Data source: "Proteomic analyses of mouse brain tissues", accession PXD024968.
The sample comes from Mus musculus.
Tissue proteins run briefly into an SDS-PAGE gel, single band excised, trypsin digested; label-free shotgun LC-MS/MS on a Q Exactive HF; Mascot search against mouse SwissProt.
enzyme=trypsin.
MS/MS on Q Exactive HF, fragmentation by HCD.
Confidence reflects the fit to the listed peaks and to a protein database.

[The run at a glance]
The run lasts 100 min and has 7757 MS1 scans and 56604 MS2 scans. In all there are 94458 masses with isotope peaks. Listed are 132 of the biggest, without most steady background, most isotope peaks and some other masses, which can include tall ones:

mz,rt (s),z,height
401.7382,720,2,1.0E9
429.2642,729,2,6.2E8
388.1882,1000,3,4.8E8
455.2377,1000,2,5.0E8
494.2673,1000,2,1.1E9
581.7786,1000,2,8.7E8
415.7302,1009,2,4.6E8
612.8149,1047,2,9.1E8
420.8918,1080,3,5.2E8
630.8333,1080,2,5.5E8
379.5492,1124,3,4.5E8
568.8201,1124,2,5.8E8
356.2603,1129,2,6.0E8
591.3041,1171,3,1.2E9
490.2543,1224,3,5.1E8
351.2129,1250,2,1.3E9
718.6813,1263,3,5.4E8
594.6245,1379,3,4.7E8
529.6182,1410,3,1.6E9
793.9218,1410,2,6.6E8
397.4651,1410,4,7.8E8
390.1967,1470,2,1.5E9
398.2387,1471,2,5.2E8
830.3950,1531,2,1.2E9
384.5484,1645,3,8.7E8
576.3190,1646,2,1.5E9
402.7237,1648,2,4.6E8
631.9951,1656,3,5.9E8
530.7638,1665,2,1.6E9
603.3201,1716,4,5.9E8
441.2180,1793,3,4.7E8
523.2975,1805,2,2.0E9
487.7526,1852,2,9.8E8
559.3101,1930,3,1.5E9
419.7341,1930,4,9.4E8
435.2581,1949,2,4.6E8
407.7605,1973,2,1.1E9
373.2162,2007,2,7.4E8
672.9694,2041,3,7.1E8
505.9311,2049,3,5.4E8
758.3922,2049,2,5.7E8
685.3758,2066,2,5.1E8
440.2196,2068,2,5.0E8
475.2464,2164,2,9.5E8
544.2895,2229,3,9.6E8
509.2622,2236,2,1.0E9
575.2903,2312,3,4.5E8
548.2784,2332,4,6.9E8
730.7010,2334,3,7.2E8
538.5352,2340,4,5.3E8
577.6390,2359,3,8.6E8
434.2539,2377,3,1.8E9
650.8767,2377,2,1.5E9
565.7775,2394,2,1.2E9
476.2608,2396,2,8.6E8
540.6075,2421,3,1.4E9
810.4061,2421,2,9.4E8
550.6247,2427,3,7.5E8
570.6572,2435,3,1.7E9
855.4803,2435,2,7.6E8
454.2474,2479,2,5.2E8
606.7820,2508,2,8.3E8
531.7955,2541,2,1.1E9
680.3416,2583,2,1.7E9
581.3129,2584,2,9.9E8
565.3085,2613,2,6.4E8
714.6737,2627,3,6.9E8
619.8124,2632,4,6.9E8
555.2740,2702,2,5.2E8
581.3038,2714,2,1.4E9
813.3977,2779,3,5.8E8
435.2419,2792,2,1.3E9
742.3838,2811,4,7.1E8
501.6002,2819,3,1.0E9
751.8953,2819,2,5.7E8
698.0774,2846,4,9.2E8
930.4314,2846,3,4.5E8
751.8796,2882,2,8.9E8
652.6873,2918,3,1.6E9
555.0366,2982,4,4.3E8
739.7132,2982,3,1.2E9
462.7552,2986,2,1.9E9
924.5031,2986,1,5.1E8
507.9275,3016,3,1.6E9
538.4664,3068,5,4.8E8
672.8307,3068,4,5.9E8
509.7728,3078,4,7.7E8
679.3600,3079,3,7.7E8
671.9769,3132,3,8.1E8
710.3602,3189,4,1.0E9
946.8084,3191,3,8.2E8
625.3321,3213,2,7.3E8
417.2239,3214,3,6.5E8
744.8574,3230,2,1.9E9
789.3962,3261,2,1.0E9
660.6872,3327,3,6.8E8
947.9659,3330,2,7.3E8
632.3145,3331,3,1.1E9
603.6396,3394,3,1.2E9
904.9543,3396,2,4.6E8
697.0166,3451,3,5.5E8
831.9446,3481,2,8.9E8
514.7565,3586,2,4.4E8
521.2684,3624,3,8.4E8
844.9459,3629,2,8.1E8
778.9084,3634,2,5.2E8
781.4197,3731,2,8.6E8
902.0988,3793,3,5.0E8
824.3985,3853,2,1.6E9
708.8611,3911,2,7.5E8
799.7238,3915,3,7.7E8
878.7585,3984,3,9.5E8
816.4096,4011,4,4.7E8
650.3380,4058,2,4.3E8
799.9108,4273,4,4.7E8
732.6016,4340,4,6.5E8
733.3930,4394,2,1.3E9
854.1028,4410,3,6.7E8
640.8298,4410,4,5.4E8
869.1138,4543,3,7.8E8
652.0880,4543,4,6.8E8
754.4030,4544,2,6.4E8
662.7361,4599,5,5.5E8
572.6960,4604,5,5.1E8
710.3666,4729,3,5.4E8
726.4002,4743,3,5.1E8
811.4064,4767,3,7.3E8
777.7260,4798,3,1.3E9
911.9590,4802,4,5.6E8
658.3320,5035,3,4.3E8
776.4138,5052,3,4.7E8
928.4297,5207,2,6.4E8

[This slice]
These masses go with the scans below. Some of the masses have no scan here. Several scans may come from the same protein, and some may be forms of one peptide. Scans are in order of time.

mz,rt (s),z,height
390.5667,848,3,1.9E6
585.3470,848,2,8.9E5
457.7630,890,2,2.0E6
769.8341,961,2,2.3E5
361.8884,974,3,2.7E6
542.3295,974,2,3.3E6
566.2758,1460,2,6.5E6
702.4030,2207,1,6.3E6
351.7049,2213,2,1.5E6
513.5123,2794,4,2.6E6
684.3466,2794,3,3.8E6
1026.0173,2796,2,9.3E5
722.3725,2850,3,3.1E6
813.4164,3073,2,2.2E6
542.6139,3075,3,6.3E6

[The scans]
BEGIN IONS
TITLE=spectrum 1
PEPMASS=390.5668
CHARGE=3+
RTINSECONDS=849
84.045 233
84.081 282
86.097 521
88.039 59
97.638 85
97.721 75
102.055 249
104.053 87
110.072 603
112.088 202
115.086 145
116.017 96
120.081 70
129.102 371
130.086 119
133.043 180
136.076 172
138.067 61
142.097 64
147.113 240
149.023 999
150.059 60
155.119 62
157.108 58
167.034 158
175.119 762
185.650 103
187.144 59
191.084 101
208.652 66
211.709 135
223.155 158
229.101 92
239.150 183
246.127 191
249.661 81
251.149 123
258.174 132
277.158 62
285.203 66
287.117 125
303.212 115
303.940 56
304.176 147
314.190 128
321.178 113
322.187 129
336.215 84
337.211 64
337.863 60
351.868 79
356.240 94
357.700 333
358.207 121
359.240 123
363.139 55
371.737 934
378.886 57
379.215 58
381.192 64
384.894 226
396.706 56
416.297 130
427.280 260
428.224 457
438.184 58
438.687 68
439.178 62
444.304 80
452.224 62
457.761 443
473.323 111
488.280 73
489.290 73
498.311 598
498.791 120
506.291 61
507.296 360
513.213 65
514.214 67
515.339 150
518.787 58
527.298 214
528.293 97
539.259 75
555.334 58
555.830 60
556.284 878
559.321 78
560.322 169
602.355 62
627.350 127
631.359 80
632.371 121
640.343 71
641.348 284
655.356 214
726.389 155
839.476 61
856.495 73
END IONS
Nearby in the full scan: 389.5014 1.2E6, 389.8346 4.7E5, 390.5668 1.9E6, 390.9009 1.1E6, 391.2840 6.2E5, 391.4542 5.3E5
Top hit: VRGDAGVALRR, probability 99%
Protein: Tripartite motif-containing protein 72 (Trim72, Q1XH17)
Labelled peaks:
86.097,imm. L/I
88.039,imm. D
112.088,imm. R-NH3
120.081,b2-NH3++
157.108,y1-H2O+
175.119,y1+
239.150,b2-NH3+
249.661,y4-NH3++
258.174,y4++
285.203,a3+
314.190,y2-NH3+
371.737,y7++
384.894,p-NH3+++
427.280,y3-NH3+
428.224,b4+
444.304,y3+
457.761,y9++
489.290,b10-H2O++
498.311,y4-NH3+
515.339,y4+
527.298,y10-NH3++
539.259,b6-NH3+
556.284,b6+
655.356,b7+
726.389,b8+
839.476,b9+

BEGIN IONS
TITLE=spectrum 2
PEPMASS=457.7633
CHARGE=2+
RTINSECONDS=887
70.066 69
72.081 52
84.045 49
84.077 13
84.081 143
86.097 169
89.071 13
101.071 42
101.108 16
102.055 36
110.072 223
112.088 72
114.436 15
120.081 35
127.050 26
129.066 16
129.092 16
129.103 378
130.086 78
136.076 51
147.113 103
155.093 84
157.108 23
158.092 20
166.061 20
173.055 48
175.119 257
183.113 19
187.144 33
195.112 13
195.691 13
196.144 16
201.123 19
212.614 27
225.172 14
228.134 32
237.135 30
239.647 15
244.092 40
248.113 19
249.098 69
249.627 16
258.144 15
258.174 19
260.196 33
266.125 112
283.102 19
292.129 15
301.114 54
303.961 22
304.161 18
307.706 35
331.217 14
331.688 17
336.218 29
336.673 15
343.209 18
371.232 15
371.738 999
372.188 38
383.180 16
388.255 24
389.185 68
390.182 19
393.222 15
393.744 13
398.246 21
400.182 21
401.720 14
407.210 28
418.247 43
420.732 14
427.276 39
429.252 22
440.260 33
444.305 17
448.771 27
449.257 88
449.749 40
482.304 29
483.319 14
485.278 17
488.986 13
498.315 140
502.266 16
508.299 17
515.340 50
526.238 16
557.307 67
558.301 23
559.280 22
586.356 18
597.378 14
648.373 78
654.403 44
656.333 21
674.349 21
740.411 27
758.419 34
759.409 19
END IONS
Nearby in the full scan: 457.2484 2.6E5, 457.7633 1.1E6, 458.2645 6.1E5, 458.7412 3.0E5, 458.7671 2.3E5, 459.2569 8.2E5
Against scan 1, the neutral mass is about 255.17 Da lighter. Recurring here: scan 1's y1+, y3+, y4+, y4++ and y7++. Shifted by that mass: that scan's b4+ to 173.055 (b2+ here), b6+ to 301.114 (b4+ here), b7+ to 400.182 (b5+ here).
Top hit: GDAGVALRR, probability 99%
Protein: Tripartite motif-containing protein 72 (Trim72, Q1XH17)
Labelled peaks:
72.081,imm. V
86.097,imm. L/I
101.071,int(AG-CO)
112.088,imm. R-NH3
129.066,int(AG)
157.108,y1-H2O+
158.092,y1-NH3+
173.055,b2+
175.119,y1+
228.134,int(AGV)
244.092,b3+
258.174,y4++
283.102,b4-H2O+
301.114,b4+
307.706,y5++
331.217,y2+
336.218,y6++
371.738,y7++
372.188,a5+
400.182,b5+
420.732,y8-NH3++
427.276,y3-NH3+
429.252,y8++
444.305,y3+
449.257,p-NH3++
498.315,y4-NH3+
515.340,y4+
597.378,y5-NH3+
654.403,y6-NH3+
740.411,b8+

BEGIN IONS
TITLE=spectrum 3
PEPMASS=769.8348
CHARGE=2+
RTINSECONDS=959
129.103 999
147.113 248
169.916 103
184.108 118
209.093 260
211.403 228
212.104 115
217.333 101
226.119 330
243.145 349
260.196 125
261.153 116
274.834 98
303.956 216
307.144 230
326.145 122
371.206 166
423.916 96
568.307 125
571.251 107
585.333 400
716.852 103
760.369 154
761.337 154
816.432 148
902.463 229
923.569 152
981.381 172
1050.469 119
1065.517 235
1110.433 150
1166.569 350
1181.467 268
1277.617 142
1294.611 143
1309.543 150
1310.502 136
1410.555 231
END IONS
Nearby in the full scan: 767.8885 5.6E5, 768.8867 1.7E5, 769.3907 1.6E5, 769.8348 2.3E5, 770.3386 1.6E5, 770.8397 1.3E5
Top hit: KTQAESYC(cam)YTC(cam)K, probability 99%
Protein: Cardiomyopathy-associated protein 5 (Cmya5, Q70KF4)
Labelled peaks:
129.103,y1-H2O+
147.113,y1+
307.144,y2+
571.251,y4+
981.381,y7+
1110.433,y8+
1181.467,y9+
1309.543,y10+
1410.555,y11+

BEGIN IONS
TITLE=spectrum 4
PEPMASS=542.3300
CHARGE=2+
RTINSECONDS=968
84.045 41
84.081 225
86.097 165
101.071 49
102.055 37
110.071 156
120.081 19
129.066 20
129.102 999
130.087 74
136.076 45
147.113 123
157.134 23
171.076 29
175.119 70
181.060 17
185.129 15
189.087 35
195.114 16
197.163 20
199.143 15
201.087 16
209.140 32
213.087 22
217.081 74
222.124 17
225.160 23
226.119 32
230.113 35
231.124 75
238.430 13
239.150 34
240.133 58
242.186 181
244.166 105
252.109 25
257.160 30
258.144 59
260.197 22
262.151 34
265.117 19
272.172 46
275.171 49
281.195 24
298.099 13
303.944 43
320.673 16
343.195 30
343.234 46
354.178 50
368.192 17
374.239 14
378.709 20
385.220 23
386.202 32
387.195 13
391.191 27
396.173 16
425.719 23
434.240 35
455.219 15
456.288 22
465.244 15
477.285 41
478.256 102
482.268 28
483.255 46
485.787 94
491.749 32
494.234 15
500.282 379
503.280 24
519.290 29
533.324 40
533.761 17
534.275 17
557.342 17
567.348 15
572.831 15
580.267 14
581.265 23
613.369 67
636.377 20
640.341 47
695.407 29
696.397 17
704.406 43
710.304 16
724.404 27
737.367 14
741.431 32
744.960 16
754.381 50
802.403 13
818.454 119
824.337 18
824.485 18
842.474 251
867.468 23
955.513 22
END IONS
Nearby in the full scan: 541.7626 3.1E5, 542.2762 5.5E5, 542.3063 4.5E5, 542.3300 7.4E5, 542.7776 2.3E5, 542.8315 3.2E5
Top hit: LKTQLPQQK, probability 99%
Protein: Tripartite motif-containing protein 72 (Trim72, Q1XH17)
Labelled peaks:
84.045,imm. Q-NH3
84.081,imm. K-NH3
86.097,imm. L/I
101.071,imm. Q
129.102,y1-H2O+
130.087,y1-NH3+
147.113,y1+
225.160,b2-NH3+
242.186,b2+
257.160,y2-H2O+
258.144,y2-NH3+
275.171,y2+
343.195,int(TQL)
343.234,b3+
354.178,int(PQQ)
385.220,y3-H2O+
386.202,y3-NH3+
483.255,y4-NH3+
485.787,y8++
500.282,y4+
533.324,p-H2O++
567.348,b5-NH3+
613.369,y5+
724.404,y6-NH3+
741.431,y6+
842.474,y7+
Another precursor seems to contribute: TDLNHENLK (2+), giving b2+ 217.081, y2+ 260.197, y3+ 374.239, y4+ 503.280, b5+ 581.265, y5+ 640.341, y6+ 754.381, y7+ 867.468

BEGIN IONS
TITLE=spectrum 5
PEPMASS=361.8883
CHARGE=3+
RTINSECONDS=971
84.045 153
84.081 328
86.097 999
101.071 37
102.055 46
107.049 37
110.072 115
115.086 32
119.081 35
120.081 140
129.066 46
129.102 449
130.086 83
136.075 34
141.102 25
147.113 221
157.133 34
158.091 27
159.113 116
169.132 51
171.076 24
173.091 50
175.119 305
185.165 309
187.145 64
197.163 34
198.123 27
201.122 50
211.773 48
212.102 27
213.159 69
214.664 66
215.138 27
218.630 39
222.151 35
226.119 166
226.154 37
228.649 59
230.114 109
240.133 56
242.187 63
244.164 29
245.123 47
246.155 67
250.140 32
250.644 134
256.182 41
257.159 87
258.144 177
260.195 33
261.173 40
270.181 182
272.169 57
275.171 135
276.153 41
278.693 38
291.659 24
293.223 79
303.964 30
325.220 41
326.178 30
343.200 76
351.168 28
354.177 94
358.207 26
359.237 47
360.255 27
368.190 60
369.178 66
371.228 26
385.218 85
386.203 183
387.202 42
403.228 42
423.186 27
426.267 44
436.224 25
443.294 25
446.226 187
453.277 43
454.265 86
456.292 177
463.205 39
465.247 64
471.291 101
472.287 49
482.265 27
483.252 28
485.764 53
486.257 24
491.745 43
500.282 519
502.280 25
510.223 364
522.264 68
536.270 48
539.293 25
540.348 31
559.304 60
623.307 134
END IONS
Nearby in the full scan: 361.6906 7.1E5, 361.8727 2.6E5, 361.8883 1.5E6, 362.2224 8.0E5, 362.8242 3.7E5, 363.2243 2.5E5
Same neutral mass as scan 4, at another charge and at about the same time. Recurring here: scan 4's b2+, y1+, y2+ and y4+.
Top hit: LKTQLPQQK, probability 99%
Protein: Tripartite motif-containing protein 72 (Trim72, Q1XH17)
Labelled peaks:
84.045,imm. Q-NH3
84.081,imm. K-NH3
86.097,imm. L/I
101.071,imm. Q
129.102,y1-H2O+
130.086,y1-NH3+
147.113,y1+
242.187,b2+
250.644,y4++
257.159,y2-H2O+
258.144,y2-NH3+
275.171,y2+
325.220,b3-H2O+
343.200,int(TQL)
354.177,int(PQQ)
358.207,int(KTQ)
385.218,y3-H2O+
386.203,y3-NH3+
403.228,y3+
443.294,a4+
453.277,b4-H2O+
454.265,b4-NH3+
471.291,b4+
483.252,y4-NH3+
500.282,y4+

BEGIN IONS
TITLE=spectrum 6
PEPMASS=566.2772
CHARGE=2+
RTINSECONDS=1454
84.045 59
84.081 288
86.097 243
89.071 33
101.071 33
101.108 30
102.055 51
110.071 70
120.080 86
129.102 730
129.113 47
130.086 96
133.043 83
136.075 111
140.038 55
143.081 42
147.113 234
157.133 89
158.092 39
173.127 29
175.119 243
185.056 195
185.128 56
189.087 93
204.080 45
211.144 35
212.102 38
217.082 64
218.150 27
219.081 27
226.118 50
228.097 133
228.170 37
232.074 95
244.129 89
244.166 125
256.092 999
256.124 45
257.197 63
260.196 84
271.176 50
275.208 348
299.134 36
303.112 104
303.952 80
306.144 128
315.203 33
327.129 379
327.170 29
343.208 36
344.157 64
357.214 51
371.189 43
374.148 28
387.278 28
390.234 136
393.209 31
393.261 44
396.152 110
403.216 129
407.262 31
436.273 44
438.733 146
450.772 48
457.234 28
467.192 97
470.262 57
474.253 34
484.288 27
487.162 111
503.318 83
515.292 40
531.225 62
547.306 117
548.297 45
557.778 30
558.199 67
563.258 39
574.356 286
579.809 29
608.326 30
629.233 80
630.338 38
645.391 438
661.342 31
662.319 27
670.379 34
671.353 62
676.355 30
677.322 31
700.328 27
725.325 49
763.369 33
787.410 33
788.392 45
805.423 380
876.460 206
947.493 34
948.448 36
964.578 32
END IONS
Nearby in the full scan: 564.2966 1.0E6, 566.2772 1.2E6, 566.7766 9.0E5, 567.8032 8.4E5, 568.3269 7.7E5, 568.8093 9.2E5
Top hit: TNQIC(cam)VGDPK, probability 90%
Protein: Gzmb protein (Gzmb, Q4FJY0)
Labelled peaks:
84.045,imm. Q-NH3
84.081,imm. K-NH3
86.097,imm. L/I
101.071,imm. Q
101.108,imm. K
129.102,y1-H2O+
130.086,y1-NH3+
133.043,imm. C(cam)
147.113,y1+
244.166,y2+
327.129,b3-NH3+
344.157,b3+
457.234,b4+
515.292,y5+
788.392,y7+

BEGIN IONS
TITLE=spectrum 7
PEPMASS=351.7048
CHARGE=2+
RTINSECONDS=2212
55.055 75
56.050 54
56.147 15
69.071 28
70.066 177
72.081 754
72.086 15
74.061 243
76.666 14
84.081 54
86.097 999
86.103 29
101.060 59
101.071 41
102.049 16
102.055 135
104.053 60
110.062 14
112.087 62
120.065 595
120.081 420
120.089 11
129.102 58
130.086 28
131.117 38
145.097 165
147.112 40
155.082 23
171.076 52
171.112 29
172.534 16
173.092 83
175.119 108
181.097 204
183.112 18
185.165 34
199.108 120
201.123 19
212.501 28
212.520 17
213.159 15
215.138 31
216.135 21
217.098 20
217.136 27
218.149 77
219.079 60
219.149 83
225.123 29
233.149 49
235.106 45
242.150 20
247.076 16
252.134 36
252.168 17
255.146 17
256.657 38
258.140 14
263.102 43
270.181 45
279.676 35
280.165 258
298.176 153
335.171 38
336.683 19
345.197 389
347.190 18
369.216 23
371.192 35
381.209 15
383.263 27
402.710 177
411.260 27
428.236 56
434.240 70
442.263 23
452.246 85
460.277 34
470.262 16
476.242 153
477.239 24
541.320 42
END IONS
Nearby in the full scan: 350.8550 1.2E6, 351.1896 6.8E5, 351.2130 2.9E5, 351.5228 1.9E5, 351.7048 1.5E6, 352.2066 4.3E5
Top hit: TAPTVIT, probability 95%
Protein: Phosphoglucomutase-1 (Pgm1, Q9D0F9)
Labelled peaks:
70.066,imm. P
72.081,imm. V
74.061,a1+
86.097,imm. L/I
102.055,y1-H2O+
120.065,y1+
145.097,a2+
155.082,b2-H2O+
171.112,int(PT-CO)
173.092,b2+
181.097,int(PT-H2O)
183.112,int(TV-H2O)
185.165,int(VI-CO)
199.108,int(PT)
201.123,int(TV)
213.159,int(VI)
215.138,y2-H2O+
233.149,y2+
242.150,a3+
252.134,b3-H2O+
280.165,int(PTV-H2O)
298.176,int(PTV)
369.216,int(APTV)
371.192,b4+
411.260,int(PTVI)
442.263,a5+
452.246,b5-H2O+
470.262,b5+

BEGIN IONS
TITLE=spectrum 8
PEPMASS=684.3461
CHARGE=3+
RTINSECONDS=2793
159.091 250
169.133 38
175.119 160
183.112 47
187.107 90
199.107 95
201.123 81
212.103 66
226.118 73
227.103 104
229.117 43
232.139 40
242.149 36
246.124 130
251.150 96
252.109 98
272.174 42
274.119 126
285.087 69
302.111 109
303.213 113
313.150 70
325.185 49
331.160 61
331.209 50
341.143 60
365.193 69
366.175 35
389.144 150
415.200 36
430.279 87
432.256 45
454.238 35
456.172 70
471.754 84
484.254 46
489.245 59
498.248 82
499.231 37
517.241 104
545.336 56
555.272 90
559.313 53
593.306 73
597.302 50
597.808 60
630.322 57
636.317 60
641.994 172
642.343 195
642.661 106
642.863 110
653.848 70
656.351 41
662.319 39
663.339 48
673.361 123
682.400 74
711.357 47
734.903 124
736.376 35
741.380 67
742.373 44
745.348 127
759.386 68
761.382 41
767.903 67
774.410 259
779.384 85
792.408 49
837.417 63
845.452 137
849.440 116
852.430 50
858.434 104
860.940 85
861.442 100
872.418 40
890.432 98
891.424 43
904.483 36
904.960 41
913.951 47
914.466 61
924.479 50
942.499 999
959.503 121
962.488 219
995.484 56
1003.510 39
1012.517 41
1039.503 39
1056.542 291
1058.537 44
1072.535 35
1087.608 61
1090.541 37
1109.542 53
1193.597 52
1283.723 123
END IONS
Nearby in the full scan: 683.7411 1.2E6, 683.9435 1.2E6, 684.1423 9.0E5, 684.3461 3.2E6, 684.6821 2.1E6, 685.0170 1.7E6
Top hit: SDKWIDIHNPATNEVVGR, probability 99%
Protein: Methylmalonate-semialdehyde/malonate-semialdehyde dehydrogenase [acylating], mitochondrial (Aldh6a1, Q9EQ20)
Labelled peaks:
159.091,imm. W
175.119,y1+
201.123,int(ID-CO)
212.103,int(NP)
229.117,int(ID)
232.139,y2+
251.150,int(IH)
252.109,int(HN)
313.150,b3-H2O+
331.160,b3+
331.209,y3+
365.193,int(IHN)
366.175,int(DIH)
415.200,int(WID)
430.279,y4+
471.754,y9++
489.245,b8-H2O++
498.248,b8++
499.231,b4-H2O+
517.241,b4+
555.272,b9++
559.313,y5+
597.302,y11++
597.808,y11++ M+1
630.322,b5+
653.848,y12++
673.361,y6+
711.357,y13++
745.348,b6+
759.386,y14-NH3++
767.903,y14++
774.410,y7+
845.452,y8+
852.430,y15-NH3++
858.434,b7+
860.940,y15++
861.442,y15++ M+1
924.479,y9-H2O+
942.499,y9+
995.484,b8+
1039.503,y10-NH3+
1056.542,y10+
1109.542,b9+
1193.597,y11+

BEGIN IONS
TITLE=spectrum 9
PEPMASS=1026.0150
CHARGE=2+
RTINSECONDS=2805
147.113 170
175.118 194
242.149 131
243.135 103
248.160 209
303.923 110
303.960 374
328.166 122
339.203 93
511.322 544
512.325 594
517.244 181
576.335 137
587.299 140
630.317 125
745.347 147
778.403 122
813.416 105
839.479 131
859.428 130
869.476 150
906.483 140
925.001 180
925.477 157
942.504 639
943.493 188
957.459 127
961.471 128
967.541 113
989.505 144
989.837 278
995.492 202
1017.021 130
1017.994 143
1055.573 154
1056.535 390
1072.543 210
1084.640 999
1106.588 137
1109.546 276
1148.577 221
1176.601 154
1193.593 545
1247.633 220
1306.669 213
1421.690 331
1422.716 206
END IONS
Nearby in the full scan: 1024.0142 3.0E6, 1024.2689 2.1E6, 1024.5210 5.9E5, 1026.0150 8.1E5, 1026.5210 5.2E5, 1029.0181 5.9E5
Same neutral mass as scan 8, in a different charge state and at about the same time. Recurring here: scan 8's b5+, b6+, b8+, b9+, y1+, y9+, y10+ and y11+.
Top hit: SDKWIDIHNPATNEVVGR, probability 90%
Protein: Methylmalonate-semialdehyde/malonate-semialdehyde dehydrogenase [acylating], mitochondrial (Aldh6a1, Q9EQ20)
Labelled peaks:
175.118,y1+
517.244,b4+
630.317,b5+
745.347,b6+
925.001,y16++
925.477,y9-NH3+
942.504,y9+
995.492,b8+
1017.021,p-H2O++
1056.535,y10+
1109.546,b9+
1193.593,y11+
1306.669,y12+
1421.690,y13+

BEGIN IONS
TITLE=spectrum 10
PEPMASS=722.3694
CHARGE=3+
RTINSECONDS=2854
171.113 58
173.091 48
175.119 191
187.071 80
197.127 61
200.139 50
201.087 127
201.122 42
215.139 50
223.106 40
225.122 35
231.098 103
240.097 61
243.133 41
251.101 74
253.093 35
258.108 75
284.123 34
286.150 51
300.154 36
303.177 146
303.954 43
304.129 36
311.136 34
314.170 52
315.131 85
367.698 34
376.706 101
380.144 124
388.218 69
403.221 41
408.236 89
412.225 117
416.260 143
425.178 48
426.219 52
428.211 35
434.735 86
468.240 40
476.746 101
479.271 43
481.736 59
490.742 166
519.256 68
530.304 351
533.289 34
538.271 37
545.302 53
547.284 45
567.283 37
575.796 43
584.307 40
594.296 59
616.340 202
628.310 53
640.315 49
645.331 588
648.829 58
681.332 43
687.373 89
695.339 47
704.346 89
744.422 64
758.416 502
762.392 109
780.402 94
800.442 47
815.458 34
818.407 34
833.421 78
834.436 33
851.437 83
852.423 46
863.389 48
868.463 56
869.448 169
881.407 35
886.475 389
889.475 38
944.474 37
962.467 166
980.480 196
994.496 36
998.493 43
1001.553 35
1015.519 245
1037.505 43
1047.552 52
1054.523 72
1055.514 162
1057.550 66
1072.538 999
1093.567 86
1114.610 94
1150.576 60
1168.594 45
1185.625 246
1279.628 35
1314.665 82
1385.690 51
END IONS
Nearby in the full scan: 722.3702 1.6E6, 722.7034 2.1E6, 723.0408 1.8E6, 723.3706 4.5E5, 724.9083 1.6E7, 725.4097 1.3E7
Top hit: KKHADS(fo)AAELAEQIDNLQR, probability 70%; or another sequence or form, probability 30%
Protein: Myosin-3 (Myh3, P13541), if the peptide is right
Labelled peaks:
175.119,y1+
240.097,int(S(fo)AA-H2O)
258.108,int(S(fo)AA)
286.150,y2-NH3+
303.177,y2+
314.170,int(AEL)
416.260,y3+
434.735,y7-H2O++
530.304,y4+
567.283,b11-NH3++
575.796,b11++
628.310,y5-NH3+
640.315,b12++
645.331,y5+
695.339,b6+
704.346,b13++
758.416,y6+
818.407,b15++
868.463,y7-H2O+
869.448,y7-NH3+
886.475,y7+
998.493,y8-NH3+
1015.519,y8+
1150.576,b11+
1279.628,b12+

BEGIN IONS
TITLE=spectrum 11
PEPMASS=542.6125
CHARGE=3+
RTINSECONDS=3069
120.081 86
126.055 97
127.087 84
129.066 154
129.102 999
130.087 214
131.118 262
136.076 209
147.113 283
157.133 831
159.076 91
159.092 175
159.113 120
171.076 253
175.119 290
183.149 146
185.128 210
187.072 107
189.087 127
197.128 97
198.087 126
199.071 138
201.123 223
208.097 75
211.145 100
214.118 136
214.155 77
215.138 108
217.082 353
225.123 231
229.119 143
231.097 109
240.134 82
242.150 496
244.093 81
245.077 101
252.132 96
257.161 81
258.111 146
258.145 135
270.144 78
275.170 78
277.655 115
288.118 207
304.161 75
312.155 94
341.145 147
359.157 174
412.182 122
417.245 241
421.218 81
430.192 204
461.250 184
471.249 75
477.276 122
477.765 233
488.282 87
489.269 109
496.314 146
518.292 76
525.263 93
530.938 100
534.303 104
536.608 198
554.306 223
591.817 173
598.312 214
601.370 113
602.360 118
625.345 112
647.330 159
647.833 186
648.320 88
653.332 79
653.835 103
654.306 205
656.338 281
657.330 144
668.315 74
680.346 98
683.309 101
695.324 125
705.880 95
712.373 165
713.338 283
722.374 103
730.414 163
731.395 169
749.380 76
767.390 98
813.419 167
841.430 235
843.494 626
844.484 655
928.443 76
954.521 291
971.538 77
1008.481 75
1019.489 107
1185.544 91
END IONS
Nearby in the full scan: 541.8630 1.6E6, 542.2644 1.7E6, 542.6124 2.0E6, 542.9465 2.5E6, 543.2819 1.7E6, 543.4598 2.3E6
Top hit: QSVEDILKDHWQK, probability 99%
Protein: Phosphoglucomutase-1 (Pgm1, Q9D0F9)
Labelled peaks:
129.102,y1-H2O+
130.087,y1-NH3+
147.113,y1+
159.092,imm. W
198.087,b2-H2O+
199.071,b2-NH3+
257.161,y2-H2O+
258.145,y2-NH3+
275.170,y2+
421.218,y6++
461.250,y3+
477.765,y7++
534.303,y8++
536.608,p-H2O+++
591.817,y9++
598.312,y4+
647.330,y10-H2O++
647.833,y10-NH3++
654.306,b6-H2O+
656.338,y10++
695.324,y5-H2O+
705.880,y11++
713.338,y5+
749.380,y12++
767.390,b7-H2O+
813.419,p++
841.430,y6+
954.521,y7+

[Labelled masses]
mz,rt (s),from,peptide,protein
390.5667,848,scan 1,VRGDAGVALRR,Trim72
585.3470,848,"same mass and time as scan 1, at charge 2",VRGDAGVALRR,Trim72
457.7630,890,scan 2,GDAGVALRR,Trim72
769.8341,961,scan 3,KTQAESYC(cam)YTC(cam)K,Cmya5
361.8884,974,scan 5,LKTQLPQQK,Trim72
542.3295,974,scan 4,LKTQLPQQK,Trim72
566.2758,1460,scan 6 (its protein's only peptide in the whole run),TNQIC(cam)VGDPK,Gzmb (rests on one peptide)
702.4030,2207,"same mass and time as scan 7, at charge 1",TAPTVIT,Pgm1
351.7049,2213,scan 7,TAPTVIT,Pgm1
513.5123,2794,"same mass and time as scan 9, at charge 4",SDKWIDIHNPATNEVVGR,Aldh6a1
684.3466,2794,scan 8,SDKWIDIHNPATNEVVGR,Aldh6a1
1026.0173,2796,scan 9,SDKWIDIHNPATNEVVGR,Aldh6a1
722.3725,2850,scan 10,KKHADS(fo)AAELAEQIDNLQR (uncertain),"Myh3, if the peptide is right"
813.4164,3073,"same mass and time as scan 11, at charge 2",QSVEDILKDHWQK,Pgm1
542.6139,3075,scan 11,QSVEDILKDHWQK,Pgm1

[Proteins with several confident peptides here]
- Scans 1, 2, 4 and 5: 3 peptides of Tripartite motif-containing protein 72 (Trim72, Q1XH17). These scans cover residues 129-137 and 197-207 of its 477 residues.
- Scans 7 and 11: 2 peptides of Phosphoglucomutase-1 (Pgm1, Q9D0F9). These scans cover residues 407-419 and 556-562 of its 562 residues.